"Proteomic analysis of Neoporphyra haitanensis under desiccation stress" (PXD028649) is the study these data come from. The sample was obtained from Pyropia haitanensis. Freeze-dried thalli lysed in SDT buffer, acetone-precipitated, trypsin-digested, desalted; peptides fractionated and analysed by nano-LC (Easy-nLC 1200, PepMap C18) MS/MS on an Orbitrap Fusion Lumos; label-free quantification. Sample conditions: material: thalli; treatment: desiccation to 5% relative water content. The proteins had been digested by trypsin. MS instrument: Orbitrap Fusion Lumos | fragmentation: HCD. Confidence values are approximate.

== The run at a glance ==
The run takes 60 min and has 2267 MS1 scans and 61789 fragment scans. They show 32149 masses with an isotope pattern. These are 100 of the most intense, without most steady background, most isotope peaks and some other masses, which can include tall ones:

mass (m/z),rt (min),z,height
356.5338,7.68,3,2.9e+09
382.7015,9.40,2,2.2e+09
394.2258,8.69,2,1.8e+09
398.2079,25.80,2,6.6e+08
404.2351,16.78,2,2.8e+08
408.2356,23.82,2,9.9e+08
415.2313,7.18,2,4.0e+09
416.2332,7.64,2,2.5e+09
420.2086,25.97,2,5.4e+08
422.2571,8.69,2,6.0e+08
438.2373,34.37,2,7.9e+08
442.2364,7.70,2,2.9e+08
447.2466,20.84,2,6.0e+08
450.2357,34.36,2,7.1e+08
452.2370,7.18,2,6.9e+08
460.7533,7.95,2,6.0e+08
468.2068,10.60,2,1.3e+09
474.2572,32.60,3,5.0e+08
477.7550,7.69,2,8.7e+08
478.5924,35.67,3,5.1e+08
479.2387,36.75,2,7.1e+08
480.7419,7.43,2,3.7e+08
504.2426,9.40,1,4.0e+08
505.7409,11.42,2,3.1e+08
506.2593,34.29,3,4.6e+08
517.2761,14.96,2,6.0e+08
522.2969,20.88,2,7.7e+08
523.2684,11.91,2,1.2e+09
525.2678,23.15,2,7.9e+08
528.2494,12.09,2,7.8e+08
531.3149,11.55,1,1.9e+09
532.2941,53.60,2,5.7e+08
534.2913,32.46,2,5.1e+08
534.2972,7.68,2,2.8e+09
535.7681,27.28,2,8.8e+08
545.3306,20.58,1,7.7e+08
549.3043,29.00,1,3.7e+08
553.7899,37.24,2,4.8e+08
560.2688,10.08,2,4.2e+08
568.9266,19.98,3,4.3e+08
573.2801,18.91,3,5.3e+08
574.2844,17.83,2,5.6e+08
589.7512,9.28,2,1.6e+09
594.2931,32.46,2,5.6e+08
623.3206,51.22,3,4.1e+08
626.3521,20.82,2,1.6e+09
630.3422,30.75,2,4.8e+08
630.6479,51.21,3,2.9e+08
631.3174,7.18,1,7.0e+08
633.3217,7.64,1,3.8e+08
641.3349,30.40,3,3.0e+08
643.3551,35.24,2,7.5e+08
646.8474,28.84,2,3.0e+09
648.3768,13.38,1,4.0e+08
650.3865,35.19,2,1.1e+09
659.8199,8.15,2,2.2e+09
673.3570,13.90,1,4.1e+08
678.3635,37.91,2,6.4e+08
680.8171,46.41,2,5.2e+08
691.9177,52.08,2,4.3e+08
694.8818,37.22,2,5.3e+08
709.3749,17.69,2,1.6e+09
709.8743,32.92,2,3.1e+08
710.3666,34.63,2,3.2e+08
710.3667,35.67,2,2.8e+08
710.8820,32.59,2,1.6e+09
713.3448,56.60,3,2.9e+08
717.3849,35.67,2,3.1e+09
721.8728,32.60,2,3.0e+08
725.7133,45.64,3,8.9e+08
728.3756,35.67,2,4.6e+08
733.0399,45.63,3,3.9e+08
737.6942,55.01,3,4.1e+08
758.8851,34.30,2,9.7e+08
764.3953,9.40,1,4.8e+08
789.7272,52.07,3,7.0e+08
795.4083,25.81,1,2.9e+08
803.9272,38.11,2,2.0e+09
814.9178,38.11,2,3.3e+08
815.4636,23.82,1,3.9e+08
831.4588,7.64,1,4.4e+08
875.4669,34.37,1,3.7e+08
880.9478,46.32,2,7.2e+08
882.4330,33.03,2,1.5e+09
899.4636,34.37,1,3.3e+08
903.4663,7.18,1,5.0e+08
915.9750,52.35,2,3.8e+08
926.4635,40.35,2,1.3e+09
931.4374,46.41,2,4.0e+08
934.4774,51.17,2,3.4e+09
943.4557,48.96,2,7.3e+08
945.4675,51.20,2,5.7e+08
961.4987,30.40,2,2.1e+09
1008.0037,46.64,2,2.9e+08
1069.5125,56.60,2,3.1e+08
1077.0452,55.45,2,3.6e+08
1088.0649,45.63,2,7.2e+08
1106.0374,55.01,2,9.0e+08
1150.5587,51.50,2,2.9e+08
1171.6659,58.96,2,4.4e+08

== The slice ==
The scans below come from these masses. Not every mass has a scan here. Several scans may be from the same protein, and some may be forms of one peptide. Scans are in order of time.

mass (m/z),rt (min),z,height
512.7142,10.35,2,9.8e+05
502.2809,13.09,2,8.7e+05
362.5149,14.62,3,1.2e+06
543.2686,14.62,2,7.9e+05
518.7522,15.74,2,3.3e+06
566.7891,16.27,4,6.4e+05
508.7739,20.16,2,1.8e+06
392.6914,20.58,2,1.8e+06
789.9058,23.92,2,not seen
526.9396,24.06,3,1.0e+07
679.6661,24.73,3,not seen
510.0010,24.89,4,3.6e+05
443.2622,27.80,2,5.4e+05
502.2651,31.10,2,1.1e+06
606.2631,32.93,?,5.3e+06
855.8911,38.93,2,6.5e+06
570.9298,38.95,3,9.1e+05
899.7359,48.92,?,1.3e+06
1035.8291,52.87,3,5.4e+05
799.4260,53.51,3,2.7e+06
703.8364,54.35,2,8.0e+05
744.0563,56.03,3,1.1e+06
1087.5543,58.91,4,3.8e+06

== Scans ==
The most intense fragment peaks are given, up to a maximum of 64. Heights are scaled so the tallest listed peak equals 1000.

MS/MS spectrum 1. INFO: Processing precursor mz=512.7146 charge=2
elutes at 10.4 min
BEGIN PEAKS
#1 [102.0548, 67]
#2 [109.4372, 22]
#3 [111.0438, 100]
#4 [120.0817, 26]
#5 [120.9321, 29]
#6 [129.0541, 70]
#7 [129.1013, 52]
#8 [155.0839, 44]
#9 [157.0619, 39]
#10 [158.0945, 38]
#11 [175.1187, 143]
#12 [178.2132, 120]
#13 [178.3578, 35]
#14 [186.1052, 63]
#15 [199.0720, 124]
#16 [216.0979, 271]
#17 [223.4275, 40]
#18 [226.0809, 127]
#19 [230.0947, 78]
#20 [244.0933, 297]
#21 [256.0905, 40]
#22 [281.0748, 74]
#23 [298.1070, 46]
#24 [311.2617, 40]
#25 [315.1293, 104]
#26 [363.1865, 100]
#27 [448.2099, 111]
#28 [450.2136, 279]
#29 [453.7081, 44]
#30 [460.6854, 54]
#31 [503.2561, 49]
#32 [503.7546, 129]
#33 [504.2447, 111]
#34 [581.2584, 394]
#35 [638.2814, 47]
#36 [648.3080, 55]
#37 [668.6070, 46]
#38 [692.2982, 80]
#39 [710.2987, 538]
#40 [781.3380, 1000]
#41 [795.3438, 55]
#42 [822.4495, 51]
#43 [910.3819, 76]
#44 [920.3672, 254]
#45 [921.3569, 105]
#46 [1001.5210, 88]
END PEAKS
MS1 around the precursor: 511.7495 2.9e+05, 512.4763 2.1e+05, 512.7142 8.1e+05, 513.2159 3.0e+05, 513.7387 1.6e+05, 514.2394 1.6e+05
Ion assignments: y1 +R at 175.1187, y3 +GM at 363.1865, y4 +S at 450.2136, y5 +M at 581.2584, y6 +E at 710.2987, y7 +A at 781.3380, y8 +E at 910.3819, b2 +NE at 244.0933, b3 +A at 315.1293, y1-NH3 at 158.0945, y6-H2O at 692.2982, b2-H2O at 226.0809, b3-NH3 at 298.1070, a2 at 216.0979, imm. E at 102.0548
Best match: NEAEMSGMR
Match probability: 99%

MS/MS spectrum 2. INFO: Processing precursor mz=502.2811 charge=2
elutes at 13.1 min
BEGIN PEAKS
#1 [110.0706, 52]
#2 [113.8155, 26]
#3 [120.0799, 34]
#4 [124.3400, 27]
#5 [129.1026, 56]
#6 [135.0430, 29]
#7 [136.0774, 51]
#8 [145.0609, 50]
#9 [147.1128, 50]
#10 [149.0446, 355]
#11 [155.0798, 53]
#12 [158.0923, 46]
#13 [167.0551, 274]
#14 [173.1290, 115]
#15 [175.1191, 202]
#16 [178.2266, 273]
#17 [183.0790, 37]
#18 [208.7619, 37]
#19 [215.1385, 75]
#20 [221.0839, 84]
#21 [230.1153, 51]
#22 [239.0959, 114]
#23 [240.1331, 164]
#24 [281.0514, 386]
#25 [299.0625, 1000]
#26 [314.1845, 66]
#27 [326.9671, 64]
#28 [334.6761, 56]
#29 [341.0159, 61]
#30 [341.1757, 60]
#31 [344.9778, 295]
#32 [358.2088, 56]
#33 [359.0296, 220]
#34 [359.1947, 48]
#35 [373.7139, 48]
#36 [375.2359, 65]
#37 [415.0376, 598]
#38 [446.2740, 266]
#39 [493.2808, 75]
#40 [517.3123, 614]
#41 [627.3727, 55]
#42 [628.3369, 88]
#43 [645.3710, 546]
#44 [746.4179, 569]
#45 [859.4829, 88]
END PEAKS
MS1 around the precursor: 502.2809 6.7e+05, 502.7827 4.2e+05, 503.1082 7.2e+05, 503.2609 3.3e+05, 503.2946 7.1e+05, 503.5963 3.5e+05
Ion assignments: y1 +R at 175.1191, y3 +TV at 375.2359, y4 +A at 446.2740, y5 +A at 517.3123, y6 +Q at 645.3710, y7 +T at 746.4179, y7^2 at 373.7139, b2 +GS at 145.0609, b4 +LT at 359.1947, y1-NH3 at 158.0923, y3-NH3 at 358.2088, y6-NH3 at 628.3369, y6-H2O^2 at 314.1845, b3-H2O at 240.1331, precursor-H2O^2 at 493.2808, int LT at 215.1385, int TQ at 230.1153
Best match: GSLTQAATVR
Match probability: 99%

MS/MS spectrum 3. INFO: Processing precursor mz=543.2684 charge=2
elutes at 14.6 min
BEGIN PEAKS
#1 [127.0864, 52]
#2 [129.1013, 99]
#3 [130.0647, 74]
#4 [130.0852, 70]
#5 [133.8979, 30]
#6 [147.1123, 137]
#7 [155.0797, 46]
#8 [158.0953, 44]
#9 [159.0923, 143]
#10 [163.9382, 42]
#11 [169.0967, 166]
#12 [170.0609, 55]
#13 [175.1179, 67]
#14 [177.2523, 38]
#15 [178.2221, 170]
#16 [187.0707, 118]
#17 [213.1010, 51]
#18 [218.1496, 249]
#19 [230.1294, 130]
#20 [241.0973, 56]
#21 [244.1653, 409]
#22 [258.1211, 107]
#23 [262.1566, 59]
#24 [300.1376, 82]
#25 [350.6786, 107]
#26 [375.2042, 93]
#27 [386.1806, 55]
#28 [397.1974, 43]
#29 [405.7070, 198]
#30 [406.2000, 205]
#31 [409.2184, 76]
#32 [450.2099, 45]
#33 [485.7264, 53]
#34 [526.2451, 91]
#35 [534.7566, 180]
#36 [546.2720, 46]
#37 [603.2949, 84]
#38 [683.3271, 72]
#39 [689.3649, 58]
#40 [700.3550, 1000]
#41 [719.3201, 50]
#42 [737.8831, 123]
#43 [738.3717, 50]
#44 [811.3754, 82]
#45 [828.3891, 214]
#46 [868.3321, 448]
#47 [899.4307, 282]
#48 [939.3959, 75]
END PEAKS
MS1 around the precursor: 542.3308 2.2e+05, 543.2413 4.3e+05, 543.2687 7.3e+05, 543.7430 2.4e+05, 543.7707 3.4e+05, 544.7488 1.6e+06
Ion assignments: y1 +R at 175.1179, y3 +FS at 409.2184, y4 +H at 546.2720, y5 +G at 603.2949, y6 +P at 700.3550, y6^2 at 350.6786, y8 +AQ at 899.4307, b2 +WA at 258.1211, b3 +Q at 386.1806, y1-NH3 at 158.0953, y6-NH3 at 683.3271, y7-NH3 at 811.3754, y7-H2O^2 at 405.7070, y7-NH3^2 at 406.2000, a2 at 230.1294, precursor-NH3^2 at 534.7566, int PG-CO at 127.0864, int PG at 155.0797, imm. W at 159.0923
Best match: WAQPGHFSR
Match probability: 99%

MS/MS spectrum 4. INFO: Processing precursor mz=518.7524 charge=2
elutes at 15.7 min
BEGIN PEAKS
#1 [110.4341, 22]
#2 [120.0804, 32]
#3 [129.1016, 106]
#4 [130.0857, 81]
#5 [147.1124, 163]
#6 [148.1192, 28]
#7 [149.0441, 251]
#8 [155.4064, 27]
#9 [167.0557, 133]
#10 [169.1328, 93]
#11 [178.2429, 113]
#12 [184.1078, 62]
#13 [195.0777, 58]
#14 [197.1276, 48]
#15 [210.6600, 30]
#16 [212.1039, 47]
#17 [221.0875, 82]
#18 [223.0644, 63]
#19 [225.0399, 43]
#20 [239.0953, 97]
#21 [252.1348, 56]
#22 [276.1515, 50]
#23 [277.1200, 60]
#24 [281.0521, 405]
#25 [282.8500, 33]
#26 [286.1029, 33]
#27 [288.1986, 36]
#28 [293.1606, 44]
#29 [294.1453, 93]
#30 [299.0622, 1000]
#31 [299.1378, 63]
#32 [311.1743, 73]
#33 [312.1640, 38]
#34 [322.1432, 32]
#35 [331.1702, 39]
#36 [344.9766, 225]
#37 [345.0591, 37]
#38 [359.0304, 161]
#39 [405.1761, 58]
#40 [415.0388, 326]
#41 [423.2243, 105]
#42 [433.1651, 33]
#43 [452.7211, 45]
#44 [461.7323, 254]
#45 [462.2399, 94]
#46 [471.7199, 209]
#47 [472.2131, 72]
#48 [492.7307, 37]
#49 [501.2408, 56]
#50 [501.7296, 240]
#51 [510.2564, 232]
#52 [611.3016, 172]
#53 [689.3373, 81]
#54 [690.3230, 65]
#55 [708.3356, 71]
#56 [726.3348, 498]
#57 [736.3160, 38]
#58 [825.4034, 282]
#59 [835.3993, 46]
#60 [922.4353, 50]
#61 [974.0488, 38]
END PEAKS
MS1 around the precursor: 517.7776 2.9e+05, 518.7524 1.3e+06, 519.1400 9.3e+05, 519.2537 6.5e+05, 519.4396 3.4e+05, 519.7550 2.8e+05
Ion assignments: y1 +K at 147.1124, y2 +E at 276.1515, y3 +F at 423.2243, y4 +S at 510.2564, y5 +T at 611.3016, y6 +D at 726.3348, y7 +V at 825.4034, y8 +P at 922.4353, y8^2 at 461.7323, b2 +NP at 212.1039, b3 +V at 311.1743, y1-H2O at 129.1016, y1-NH3 at 130.0857, y8-H2O^2 at 452.7211, b2-NH3 at 195.0777, b3-H2O at 293.1606, b3-NH3 at 294.1453, a2 at 184.1078, imm. F at 120.0804
Best match: NPVDTSFEK
Match probability: 99%

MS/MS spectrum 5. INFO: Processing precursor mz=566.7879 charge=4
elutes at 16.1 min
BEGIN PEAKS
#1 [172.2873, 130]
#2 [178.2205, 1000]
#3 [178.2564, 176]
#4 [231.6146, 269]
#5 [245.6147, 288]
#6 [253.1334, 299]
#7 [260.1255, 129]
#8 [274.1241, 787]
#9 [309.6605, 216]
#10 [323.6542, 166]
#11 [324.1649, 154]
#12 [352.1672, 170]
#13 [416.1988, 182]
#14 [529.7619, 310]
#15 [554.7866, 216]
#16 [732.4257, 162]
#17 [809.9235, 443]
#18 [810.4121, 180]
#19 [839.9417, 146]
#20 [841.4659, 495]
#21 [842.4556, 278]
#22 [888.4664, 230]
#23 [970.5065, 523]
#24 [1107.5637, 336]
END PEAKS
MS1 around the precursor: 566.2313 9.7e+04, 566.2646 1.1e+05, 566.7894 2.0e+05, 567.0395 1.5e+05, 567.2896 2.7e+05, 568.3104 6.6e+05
Ion assignments: y8 at 841.4659, y9 +E at 970.5065, y10 +H at 1107.5637, y16^2 at 809.9235, b5^2 at 245.6147, b6^2 +G at 274.1241, b7^2 +V at 323.6542, b8^2 +G at 352.1672, b10^2 +AG at 416.1988, b12^2 +LN at 529.7619
Best match: HGTGHGVGAGLNVHEGPQSISPR
Match probability: 90%

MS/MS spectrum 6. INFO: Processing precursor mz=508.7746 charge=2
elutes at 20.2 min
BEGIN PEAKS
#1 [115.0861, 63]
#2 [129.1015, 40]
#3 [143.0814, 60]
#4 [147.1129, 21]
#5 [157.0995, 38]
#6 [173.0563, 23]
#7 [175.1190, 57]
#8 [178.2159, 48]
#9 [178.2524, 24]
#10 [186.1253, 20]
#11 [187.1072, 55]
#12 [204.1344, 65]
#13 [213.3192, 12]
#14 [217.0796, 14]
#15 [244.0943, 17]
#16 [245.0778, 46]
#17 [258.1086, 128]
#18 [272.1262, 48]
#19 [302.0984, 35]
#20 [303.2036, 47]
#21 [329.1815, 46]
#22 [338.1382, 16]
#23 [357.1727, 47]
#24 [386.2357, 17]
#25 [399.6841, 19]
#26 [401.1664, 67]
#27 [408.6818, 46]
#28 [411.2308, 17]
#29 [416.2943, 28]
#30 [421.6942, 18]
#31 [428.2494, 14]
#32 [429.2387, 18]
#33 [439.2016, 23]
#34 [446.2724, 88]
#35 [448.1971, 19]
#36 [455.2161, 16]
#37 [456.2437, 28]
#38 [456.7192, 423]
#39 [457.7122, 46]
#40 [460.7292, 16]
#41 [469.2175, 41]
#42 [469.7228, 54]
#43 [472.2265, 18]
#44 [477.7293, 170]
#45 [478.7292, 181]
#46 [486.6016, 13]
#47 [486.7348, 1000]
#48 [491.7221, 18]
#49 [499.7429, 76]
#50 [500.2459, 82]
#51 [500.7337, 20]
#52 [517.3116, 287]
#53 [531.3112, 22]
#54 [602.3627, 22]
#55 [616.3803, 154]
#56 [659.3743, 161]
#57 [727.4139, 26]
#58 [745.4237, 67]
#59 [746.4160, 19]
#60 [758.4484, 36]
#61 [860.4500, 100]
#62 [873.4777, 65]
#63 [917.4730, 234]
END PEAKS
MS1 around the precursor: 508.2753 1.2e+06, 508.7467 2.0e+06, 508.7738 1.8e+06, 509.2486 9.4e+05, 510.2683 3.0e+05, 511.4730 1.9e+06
Ion assignments: y1 +R at 175.1190, y4 +SAL at 446.2724, y5 +A at 517.3116, y6 +V at 616.3803, y7 +E at 745.4237, y8 +D at 860.4500, y9 +G at 917.4730, b2 +VG at 157.0995, b3 +D at 272.1262, b4 +E at 401.1664, y7-H2O at 727.4139, a2 at 129.1015, int GDE at 302.0984, int VASA at 329.1815
Best match: VGDEVASALR
Match probability: 99%

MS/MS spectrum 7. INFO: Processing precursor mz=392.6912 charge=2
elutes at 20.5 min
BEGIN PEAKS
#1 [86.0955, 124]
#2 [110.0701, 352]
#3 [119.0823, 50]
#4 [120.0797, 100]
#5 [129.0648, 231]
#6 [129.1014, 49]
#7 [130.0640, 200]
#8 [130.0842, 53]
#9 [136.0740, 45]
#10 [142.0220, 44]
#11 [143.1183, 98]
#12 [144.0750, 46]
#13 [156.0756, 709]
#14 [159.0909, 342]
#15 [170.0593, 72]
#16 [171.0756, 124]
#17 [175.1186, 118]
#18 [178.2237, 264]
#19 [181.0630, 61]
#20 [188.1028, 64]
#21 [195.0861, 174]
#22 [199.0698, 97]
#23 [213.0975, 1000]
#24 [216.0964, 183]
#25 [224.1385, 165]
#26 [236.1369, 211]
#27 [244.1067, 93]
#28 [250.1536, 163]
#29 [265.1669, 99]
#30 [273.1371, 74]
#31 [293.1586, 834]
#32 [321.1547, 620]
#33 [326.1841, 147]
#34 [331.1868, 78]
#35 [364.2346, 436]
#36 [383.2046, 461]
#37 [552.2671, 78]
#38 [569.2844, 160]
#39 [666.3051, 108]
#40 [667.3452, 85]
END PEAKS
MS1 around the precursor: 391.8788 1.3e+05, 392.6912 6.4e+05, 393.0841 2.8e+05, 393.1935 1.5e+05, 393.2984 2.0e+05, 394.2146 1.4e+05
Ion assignments: y1 +H at 156.0756, y2 +G at 213.0975, y3 +I at 326.1841, y4 +G at 383.2046, y5 +W at 569.2844, b2 +TN at 216.0964, y2-H2O at 195.0861, y6-NH3 at 666.3051, b2-NH3 at 199.0698, a2 at 188.1028, int WG at 244.1067, imm. L/I at 86.0955, imm. H at 110.0701, imm. W at 159.0909
Best match: TNWGIGH
Match probability: 99%

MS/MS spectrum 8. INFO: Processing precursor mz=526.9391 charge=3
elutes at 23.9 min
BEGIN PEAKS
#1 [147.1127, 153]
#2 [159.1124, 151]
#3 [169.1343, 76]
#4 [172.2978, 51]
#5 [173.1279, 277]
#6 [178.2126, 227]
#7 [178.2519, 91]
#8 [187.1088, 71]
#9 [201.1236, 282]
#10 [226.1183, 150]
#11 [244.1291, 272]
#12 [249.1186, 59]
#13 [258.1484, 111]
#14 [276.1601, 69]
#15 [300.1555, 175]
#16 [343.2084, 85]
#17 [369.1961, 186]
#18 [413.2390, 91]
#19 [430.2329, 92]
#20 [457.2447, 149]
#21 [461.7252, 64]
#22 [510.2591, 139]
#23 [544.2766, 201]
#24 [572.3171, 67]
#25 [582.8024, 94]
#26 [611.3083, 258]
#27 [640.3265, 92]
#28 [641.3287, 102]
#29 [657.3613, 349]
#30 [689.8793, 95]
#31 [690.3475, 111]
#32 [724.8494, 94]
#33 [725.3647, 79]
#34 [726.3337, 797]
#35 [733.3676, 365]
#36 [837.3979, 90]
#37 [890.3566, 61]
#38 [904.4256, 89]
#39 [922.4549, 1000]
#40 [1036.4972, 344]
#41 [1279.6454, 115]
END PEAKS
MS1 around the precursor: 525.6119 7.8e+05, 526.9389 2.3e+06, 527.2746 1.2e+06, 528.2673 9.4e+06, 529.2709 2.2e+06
Compared with scan 4, this peptide measures about 542.31 Da heavier. Recurring here: that scan's y1, y4, y5, y6, y8 and y8^2.
Ion assignments: y1 +K at 147.1127, y2 +E at 276.1601, y4 +SF at 510.2591, y5 +T at 611.3083, y6 +D at 726.3337, y8 +PV at 922.4549, y8^2 at 461.7252, y9 +N at 1036.4972, y10^2 +K at 582.8024, y13^2 +SVD at 733.3676, b2 +IS at 201.1236, b6 at 657.3613, y2-H2O at 258.1484, y13-NH3^2 at 724.8494, b6-NH3 at 640.3265, b7-NH3^2 at 369.1961, a2 at 173.1279, int SV-CO at 159.1124, int SV at 187.1088, int DK at 244.1291, int SVDK at 430.2329, int VDKN at 457.2447
Best match: ISVDKNPVDTSFEK
Match probability: 99%

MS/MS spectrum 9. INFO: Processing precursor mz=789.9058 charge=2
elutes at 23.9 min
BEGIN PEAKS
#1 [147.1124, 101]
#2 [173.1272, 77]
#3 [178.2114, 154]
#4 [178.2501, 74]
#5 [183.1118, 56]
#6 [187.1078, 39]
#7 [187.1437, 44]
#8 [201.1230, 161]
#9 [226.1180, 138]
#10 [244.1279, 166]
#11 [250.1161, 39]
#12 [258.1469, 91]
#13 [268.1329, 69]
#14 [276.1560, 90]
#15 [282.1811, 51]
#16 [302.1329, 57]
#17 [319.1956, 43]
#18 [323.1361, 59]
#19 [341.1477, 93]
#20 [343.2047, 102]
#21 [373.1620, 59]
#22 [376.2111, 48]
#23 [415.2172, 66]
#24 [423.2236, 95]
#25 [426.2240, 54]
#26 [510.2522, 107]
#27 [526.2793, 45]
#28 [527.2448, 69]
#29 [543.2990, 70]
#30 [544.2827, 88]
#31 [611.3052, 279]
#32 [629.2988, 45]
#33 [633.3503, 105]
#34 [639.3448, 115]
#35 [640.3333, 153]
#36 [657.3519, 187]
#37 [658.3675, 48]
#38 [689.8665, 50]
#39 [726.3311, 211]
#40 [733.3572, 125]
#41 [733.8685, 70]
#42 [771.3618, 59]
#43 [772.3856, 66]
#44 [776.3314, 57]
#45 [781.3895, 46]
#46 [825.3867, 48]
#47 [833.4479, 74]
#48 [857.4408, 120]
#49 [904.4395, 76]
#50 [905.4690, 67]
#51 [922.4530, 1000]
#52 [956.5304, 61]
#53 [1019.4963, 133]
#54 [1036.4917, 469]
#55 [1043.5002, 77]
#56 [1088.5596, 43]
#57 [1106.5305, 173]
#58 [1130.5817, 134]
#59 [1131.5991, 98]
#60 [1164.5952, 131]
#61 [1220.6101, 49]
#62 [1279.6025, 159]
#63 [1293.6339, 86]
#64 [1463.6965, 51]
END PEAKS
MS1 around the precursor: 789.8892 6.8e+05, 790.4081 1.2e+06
Same neutral mass as scan 8, in a different charge state and at about the same time. Shared peaks include scan 8's y1, y2, y4, y5, y6, y8, y9 and y13^2.
Ion assignments: y1 +K at 147.1124, y2 +E at 276.1560, y3 +F at 423.2236, y4 +S at 510.2522, y5 +T at 611.3052, y6 +D at 726.3311, y7 +V at 825.3867, y8 +P at 922.4530, y9 +N at 1036.4917, y10 +K at 1164.5952, y11 +D at 1279.6025, y13^2 +SV at 733.3572, b2 +IS at 201.1230, b4 +VD at 415.2172, b6 +KN at 657.3519, y2-H2O at 258.1469, y8-H2O at 904.4395, b2-H2O at 183.1118, b3-H2O at 282.1811, b5-NH3 at 526.2793, b6-H2O at 639.3448, b6-NH3 at 640.3333, a2 at 173.1272, precursor-NH3^2 at 781.3895, int SV at 187.1078, int DK at 244.1279, int SVD at 302.1329
Best match: ISVDKNPVDTSFEK
Match probability: 99%

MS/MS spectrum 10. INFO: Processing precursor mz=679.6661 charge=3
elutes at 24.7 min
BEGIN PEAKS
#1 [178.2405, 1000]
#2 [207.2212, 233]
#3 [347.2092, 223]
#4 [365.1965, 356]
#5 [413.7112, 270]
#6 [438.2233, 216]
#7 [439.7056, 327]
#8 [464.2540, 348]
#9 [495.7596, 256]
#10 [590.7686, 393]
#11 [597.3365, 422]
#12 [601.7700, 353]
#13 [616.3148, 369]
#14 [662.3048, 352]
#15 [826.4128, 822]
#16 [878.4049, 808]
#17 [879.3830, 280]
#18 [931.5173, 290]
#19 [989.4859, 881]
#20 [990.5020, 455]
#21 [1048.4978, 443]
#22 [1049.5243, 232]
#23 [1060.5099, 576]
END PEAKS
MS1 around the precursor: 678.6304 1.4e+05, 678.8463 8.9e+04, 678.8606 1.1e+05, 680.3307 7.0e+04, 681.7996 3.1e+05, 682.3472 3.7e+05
Ion assignments: y3 +TAR at 347.2092, y5 +HI at 597.3365, y8 +GGD at 826.4128, y8^2 at 413.7112, y9 +Y at 989.4859, y10 +A at 1060.5099, b4 at 365.1965, b5 +V at 464.2540, b9 at 878.4049, b9^2 at 439.7056, b11 +VA at 1048.4978
Best match: GGLHVDSPDVAYGGDHITAR
Match probability: 90%

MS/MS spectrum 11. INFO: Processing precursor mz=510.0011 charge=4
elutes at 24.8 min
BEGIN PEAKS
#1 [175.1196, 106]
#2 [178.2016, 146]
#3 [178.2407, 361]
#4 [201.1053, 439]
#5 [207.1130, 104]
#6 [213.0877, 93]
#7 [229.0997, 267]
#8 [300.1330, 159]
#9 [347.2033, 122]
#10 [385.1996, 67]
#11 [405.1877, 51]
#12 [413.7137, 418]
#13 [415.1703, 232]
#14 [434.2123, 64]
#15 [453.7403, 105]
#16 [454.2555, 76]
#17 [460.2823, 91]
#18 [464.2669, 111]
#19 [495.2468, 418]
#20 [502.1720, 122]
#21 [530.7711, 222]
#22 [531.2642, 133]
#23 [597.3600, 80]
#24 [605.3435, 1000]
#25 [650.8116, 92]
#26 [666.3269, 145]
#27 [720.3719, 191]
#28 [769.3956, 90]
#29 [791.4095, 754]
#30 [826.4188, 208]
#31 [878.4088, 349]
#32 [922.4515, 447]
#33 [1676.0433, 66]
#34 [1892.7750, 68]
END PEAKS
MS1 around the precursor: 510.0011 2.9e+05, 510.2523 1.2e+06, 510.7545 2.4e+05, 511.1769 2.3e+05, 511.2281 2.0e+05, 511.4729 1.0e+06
The same neutral mass as scan 10, in a different charge state and at about the same time. Recurring here: scan 10's b9, y3, y8 and y8^2.
Ion assignments: y1 +R at 175.1196, y3 +TA at 347.2033, y4 +I at 460.2823, y7 +GDH at 769.3956, y7^2 at 385.1996, y8 +G at 826.4188, y8^2 at 413.7137, y9^2 +Y at 495.2468, y10^2 +A at 530.7711, b5 at 464.2669, b7 +DS at 666.3269, b9 +PD at 878.4088
Best match: GGLHVDSPDVAYGGDHITAR
Match probability: 99%

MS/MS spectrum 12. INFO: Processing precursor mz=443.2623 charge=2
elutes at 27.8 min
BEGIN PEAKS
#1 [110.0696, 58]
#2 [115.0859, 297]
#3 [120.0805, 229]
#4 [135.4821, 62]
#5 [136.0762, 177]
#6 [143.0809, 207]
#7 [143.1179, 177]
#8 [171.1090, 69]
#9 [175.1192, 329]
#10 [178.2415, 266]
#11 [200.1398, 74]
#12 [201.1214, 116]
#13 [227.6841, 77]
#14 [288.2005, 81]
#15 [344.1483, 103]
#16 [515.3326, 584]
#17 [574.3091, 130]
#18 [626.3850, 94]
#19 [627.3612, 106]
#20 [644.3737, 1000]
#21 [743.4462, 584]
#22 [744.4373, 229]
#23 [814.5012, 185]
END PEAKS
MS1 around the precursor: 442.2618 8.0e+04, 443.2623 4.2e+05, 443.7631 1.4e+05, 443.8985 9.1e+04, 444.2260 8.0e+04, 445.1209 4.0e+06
Ion assignments: y1 +R at 175.1192, y2 +L at 288.2005, y4 +NL at 515.3326, y5 +E at 644.3737, y6 +V at 743.4462, b2 +AA at 143.0809, a2 at 115.0859
Best match: AAVENLLR
Match probability: 90%

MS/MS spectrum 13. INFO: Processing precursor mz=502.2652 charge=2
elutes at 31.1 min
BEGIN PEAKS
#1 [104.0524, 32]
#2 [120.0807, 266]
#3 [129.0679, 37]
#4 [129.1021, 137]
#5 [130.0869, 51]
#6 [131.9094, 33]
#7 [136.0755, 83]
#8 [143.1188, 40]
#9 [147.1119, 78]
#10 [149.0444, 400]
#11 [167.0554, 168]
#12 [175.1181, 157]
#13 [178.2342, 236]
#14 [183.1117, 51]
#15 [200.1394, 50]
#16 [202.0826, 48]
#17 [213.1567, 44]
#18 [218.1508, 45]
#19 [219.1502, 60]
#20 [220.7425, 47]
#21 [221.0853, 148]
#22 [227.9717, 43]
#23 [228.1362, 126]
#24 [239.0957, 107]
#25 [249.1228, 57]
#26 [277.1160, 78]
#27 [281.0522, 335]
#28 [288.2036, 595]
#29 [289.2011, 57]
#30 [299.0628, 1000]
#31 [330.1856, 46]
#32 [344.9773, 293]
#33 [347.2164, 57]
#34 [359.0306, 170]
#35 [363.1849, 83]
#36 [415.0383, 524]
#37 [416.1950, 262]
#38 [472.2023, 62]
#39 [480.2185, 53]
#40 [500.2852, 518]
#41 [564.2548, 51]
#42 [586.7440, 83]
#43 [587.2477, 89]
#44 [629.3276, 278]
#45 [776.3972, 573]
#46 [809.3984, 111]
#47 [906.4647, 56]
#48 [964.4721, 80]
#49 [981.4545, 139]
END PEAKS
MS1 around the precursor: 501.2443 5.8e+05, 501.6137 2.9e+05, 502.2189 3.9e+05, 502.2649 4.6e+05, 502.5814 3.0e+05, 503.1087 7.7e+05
Ion assignments: y1 +R at 175.1181, y2 +L at 288.2036, y4 +PD at 500.2852, y5 +E at 629.3276, y6 +F at 776.3972, b2 +AG at 129.0679, b3 +V at 228.1362, a3 at 200.1394, imm. F at 120.0807
Best match: AGVFEPDLR
Match probability: 90%

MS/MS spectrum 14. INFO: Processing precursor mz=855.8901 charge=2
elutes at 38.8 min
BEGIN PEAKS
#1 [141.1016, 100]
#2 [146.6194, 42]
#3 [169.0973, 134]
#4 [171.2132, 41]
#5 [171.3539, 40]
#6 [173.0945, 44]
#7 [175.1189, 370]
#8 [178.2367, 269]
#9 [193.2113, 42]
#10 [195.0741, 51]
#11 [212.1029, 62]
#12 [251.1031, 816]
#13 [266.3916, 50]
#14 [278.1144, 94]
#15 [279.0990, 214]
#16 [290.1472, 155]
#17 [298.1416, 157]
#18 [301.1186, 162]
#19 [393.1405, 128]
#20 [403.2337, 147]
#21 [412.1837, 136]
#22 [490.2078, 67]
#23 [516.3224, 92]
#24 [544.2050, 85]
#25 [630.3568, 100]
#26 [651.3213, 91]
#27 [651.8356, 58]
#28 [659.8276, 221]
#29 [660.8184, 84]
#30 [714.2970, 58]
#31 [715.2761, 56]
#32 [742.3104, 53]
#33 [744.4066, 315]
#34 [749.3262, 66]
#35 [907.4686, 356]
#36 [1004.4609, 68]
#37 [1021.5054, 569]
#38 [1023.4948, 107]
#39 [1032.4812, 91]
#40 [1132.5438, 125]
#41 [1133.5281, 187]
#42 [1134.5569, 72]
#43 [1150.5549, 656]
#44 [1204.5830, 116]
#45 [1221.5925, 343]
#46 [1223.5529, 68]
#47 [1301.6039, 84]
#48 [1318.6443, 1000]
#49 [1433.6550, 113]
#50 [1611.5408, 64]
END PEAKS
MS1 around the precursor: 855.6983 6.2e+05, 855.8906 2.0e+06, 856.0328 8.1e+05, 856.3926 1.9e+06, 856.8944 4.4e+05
Ion assignments: y1 +R at 175.1189, y2 +D at 290.1472, y3 +L at 403.2337, y4 +L at 516.3224, y5 +N at 630.3568, y6 +N at 744.4066, y7 +Y at 907.4686, y8 +N at 1021.5054, y9 +E at 1150.5549, y10 +A at 1221.5925, y11 +P at 1318.6443, y11^2 at 659.8276, b2 +DY at 279.0990, b3 +N at 393.1405, y9-H2O at 1132.5438, y9-NH3 at 1133.5281, y10-NH3 at 1204.5830, y11-NH3 at 1301.6039, y11-NH3^2 at 651.3213, b5-NH3 at 544.2050, a2 at 251.1031, int PA-CO at 141.1016, int PA at 169.0973, int NP at 212.1029, int YN at 278.1144, int PAE at 298.1416, int NPAE at 412.1837
Best match: DYNPAENYNNLLDR
Match probability: 99%

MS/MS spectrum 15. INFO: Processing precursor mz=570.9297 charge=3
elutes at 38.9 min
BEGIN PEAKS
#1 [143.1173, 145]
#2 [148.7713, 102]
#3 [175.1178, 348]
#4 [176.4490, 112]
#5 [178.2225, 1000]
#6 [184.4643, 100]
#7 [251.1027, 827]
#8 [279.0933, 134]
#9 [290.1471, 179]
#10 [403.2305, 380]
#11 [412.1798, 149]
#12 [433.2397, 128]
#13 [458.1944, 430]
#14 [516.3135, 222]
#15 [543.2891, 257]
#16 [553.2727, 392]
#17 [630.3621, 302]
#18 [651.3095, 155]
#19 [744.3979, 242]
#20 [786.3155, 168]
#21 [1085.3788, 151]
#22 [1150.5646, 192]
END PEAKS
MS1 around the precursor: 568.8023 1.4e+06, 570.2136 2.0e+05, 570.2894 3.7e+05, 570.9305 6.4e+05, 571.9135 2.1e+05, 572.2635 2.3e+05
Same neutral mass as scan 14, in a different charge state and at about the same time. Shared peaks include that scan's b2, y1, y2, y3, y4, y5, y6 and y9.
Ion assignments: y1 +R at 175.1178, y2 +D at 290.1471, y3 +L at 403.2305, y4 +L at 516.3135, y5 +N at 630.3621, y6 +N at 744.3979, y9 +ENY at 1150.5646, b2 +DY at 279.0933, y11-NH3^2 at 651.3095, b7-H2O at 786.3155, a2 at 251.1027, int NPAE at 412.1798
Best match: DYNPAENYNNLLDR
Match probability: 99%

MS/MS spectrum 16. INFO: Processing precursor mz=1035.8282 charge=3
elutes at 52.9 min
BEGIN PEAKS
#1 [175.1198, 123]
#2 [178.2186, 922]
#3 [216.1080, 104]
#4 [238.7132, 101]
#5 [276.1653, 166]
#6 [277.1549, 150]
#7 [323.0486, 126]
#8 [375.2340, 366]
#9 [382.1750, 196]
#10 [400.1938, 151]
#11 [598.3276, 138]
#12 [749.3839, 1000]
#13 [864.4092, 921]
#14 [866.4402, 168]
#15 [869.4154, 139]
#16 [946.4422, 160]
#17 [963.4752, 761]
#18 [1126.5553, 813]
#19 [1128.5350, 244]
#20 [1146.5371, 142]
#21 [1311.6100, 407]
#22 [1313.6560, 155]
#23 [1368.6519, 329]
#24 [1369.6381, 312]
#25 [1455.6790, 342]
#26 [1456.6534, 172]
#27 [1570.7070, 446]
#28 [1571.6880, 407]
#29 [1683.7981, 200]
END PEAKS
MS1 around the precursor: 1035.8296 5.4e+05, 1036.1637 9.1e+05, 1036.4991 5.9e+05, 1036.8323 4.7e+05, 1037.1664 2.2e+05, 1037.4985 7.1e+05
Ion assignments: y1 +R at 175.1198, y2 +T at 276.1653, y3 +V at 375.2340, y7 at 749.3839, y8 +D at 864.4092, y9 +V at 963.4752, y10 +Y at 1126.5553, y12 +GQ at 1311.6100, y13 +G at 1368.6519, y14 +S at 1455.6790, y15 +D at 1570.7070, y16 +L at 1683.7981, b12 at 1146.5371, y9-NH3 at 946.4422, b12-H2O at 1128.5350, int YL at 277.1549
Best match: AGSTTPVTTAQMYLLDSGGQYVDGTTDVTR
Match probability: 90%

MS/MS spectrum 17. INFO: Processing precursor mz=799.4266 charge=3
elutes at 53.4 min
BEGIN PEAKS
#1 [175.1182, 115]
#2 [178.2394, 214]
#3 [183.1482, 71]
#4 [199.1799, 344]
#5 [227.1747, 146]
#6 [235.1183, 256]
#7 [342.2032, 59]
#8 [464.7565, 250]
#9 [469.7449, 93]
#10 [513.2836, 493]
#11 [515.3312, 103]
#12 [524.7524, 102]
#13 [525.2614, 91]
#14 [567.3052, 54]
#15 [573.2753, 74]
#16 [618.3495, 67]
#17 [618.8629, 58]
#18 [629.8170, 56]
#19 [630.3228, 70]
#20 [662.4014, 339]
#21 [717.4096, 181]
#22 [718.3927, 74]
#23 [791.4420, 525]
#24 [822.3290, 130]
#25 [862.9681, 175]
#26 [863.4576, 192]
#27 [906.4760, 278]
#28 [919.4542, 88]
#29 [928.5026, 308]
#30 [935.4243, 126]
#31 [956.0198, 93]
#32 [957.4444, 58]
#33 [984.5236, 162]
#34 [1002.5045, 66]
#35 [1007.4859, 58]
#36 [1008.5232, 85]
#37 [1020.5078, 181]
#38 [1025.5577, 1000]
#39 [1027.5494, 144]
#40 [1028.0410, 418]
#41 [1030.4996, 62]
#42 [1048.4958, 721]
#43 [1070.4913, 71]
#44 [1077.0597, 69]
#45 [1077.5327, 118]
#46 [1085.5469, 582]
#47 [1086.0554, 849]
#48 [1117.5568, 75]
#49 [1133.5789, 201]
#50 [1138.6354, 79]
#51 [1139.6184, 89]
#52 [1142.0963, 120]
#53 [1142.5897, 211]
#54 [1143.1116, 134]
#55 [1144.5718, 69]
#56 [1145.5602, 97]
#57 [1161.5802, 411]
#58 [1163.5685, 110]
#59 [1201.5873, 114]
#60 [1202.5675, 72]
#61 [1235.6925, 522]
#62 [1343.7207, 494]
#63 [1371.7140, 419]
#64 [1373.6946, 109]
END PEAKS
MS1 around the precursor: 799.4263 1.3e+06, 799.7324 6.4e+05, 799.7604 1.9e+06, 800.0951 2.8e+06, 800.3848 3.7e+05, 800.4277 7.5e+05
Ion assignments: y1 +R at 175.1182, y4 +LIN at 515.3312, y5 +F at 662.4014, y6 +E at 791.4420, y7 +H at 928.5026, y7^2 at 464.7565, y8 +P at 1025.5577, y8^2 at 513.2836, y9 +L at 1138.6354, y10 +P at 1235.6925, y10^2 at 618.3495, y14^2 at 862.9681, y15^2 +S at 906.4760, y16^2 +V at 956.0198, y17^2 +G at 984.5236, y18^2 +S at 1028.0410, y19^2 +D at 1085.5469, y20^2 +L at 1142.0963, b2 +LL at 227.1747, b3 +D at 342.2032, b10 at 1048.4958, b11 +I at 1161.5802, b13 +PL at 1371.7140, y8-NH3 at 1008.5232, y20-NH3^2 at 1133.5789, a2 at 199.1799, a13 at 1343.7207, int PH at 235.1183, y19^2 13C at 1086.0554, y20^2 13C at 1142.5897
Best match: LLDSGVSPQEIPLPHEFLINR and a sodium ion in place of a proton (+21.982 Da), position not fixed by the fragments
Match probability: 90%

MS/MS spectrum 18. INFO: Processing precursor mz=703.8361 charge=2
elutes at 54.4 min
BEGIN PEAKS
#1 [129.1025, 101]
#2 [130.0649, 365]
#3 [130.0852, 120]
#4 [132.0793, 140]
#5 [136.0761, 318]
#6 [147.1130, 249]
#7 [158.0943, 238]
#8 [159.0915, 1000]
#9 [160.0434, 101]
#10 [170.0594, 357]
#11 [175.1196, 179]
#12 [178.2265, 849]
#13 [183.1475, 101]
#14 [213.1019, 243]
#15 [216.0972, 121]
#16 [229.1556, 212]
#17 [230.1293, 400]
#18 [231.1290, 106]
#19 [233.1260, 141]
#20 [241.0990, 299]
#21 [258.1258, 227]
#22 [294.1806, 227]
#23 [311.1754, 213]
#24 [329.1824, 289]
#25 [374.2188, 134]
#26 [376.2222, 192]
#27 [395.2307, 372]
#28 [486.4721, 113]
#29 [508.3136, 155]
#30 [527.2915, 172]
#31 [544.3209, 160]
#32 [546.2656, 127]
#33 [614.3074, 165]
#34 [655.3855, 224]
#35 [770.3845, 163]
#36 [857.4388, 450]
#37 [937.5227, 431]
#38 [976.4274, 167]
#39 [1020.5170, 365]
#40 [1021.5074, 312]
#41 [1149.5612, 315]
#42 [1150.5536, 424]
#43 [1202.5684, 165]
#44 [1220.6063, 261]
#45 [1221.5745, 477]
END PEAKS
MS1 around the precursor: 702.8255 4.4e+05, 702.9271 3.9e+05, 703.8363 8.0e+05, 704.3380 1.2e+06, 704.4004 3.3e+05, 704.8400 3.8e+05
Ion assignments: y1 +K at 147.1130, y2 +F at 294.1806, y3 +T at 395.2307, y4 +L at 508.3136, y5 +F at 655.3855, y7 +SD at 857.4388, y8 +Y at 1020.5170, y9 +E at 1149.5612, y10 +A at 1220.6063, b2 +WA at 258.1258, y1-H2O at 129.1025, y1-NH3 at 130.0852, y10-H2O at 1202.5684, a2 at 230.1293, imm. Y at 136.0761, imm. W at 159.0915
Best match: WAEYSDFLTFK
Match probability: 99%

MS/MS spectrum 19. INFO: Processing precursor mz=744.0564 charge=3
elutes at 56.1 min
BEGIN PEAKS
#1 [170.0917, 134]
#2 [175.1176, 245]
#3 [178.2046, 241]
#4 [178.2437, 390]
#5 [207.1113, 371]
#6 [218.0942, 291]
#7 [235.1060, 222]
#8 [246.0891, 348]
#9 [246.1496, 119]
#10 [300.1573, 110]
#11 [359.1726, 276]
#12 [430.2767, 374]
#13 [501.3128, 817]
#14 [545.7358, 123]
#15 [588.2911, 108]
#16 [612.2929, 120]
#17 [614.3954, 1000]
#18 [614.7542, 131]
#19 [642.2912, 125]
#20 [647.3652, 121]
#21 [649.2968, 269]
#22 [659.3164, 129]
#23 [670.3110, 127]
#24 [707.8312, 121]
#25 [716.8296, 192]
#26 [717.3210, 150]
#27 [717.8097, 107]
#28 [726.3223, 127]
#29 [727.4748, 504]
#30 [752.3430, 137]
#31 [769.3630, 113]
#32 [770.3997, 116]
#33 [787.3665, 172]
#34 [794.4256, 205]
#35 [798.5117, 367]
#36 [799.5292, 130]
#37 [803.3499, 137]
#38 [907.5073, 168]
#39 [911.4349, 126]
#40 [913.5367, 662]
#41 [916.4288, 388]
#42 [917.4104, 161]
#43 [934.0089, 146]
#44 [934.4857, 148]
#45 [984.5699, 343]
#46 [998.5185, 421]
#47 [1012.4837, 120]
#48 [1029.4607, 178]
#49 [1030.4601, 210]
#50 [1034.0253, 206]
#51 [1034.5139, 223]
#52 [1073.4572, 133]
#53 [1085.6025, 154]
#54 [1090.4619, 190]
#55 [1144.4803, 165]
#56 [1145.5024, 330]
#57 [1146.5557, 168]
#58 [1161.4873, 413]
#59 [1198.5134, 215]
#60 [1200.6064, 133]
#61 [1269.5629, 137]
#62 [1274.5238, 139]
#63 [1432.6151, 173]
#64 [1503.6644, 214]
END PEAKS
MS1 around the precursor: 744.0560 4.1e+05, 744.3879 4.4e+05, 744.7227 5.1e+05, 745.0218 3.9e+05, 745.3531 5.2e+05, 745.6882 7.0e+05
Ion assignments: y1 +R at 175.1176, y2 +A at 246.1496, y4 +AI at 430.2767, y5 +A at 501.3128, y6 +L at 614.3954, y7 +L at 727.4748, y8 +A at 798.5117, y9 +D at 913.5367, y10 +A at 984.5699, y11 +T at 1085.6025, y18^2 at 934.0089, y19^2 +E at 998.5185, y20^2 +A at 1034.0253, b2 +YA at 235.1060, b5 +EER at 649.2968, b7 +PG at 803.3499, b8 +L at 916.4288, b10 +ND at 1145.5024, b12^2 +TA at 659.3164, b13 +D at 1432.6151, b13^2 at 716.8296, b14 +A at 1503.6644, b14^2 at 752.3430, b9-H2O at 1012.4837, a2 at 207.1113
Best match: YAEERPGLNDTADALLAAIAR
Match probability: 99%

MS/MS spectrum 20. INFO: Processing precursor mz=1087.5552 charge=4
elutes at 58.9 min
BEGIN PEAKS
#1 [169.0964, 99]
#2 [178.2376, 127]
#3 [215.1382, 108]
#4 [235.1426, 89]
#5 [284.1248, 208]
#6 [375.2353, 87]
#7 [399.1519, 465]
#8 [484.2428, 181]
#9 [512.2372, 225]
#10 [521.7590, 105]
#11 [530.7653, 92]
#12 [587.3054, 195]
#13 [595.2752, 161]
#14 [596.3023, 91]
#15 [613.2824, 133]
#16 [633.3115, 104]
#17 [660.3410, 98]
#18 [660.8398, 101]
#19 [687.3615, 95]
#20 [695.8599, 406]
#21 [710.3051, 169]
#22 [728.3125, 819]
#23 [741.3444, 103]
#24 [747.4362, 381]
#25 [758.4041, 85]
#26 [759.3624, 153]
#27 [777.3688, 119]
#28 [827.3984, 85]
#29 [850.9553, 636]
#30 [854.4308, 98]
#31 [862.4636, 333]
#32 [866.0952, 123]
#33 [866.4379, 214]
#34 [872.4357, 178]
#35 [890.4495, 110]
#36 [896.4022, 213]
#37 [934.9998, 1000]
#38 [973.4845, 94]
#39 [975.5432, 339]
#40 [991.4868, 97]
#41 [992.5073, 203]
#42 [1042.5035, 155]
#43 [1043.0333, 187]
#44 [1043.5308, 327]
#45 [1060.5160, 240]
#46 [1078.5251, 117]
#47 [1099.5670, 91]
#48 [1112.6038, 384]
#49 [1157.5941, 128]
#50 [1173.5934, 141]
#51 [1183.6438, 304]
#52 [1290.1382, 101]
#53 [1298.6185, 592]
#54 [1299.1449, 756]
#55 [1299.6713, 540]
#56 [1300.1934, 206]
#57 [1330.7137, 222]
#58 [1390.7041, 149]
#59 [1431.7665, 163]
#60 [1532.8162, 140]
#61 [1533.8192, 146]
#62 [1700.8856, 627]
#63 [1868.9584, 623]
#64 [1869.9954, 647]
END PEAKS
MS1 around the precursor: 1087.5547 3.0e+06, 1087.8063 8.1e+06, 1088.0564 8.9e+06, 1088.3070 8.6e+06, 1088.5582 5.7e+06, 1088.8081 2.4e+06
Ion assignments: no ion series assigned
Best match: no reliable match

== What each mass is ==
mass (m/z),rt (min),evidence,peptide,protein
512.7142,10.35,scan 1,NEAEMSGMR,Uncharacterized protein (A0ACC3BJE9)
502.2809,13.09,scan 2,GSLTQAATVR,Uncharacterized protein (A0ACC3C885)
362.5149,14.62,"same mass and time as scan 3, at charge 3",WAQPGHFSR,psaA
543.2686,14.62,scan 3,WAQPGHFSR,psaA
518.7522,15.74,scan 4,NPVDTSFEK,psaA
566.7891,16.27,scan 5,HGTGHGVGAGLNVHEGPQSISPR,Uncharacterized protein (A0ACC3BJE9)
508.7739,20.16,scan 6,VGDEVASALR,Uncharacterized protein (A0ACC3BJE9)
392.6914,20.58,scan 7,TNWGIGH,psaA (or a close relative)
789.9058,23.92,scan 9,ISVDKNPVDTSFEK,psaA
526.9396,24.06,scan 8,ISVDKNPVDTSFEK,psaA
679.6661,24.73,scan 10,GGLHVDSPDVAYGGDHITAR,Uncharacterized protein (A0ACC3C885)
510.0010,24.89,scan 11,GGLHVDSPDVAYGGDHITAR,Uncharacterized protein (A0ACC3C885)
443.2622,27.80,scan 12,AAVENLLR,Uncharacterized protein (A0ACC3C885)
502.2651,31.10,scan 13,AGVFEPDLR,Uncharacterized protein (A0ACC3C885)
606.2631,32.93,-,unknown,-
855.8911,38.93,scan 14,DYNPAENYNNLLDR,a variant or close relative of psaA
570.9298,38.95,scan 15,DYNPAENYNNLLDR,a variant or close relative of psaA
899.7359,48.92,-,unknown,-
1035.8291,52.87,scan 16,AGSTTPVTTAQMYLLDSGGQYVDGTTDVTR,Uncharacterized protein (A0ACC3BJE9)
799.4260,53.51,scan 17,LLDSGVSPQEIPLPHEFLINR with a sodium ion in place of a proton (+21.982 Da) (unlocalised),psaA
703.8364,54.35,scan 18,WAEYSDFLTFK,psaA
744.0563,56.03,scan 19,YAEERPGLNDTADALLAAIAR,Uncharacterized protein (A0ACC3C885)
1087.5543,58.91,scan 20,unknown,-

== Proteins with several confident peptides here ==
- Scans 1, 5, 6 and 16: 4 peptides of Uncharacterized protein (I4F81_000303, A0ACC3BJE9, Pyropia yezoensis). These scans cover residues 131-140, 212-220, 292-321 and 377-399 of its 517 residues.
- Scans 2, 10, 11, 12, 13 and 19: 5 peptides of Uncharacterized protein (I4F81_008715, A0ACC3C885, Pyropia yezoensis). These scans cover residues 29-48, 127-136, 181-189, 263-283 and 521-528 of its 538 residues.
- Scans 3, 4, 7, 8, 9, 14, 15, 17 and 18: 7 peptides of Photosystem I P700 chlorophyll a apoprotein A1 (psaA, Q1XDK4, Pyropia yezoensis) or of its close relatives.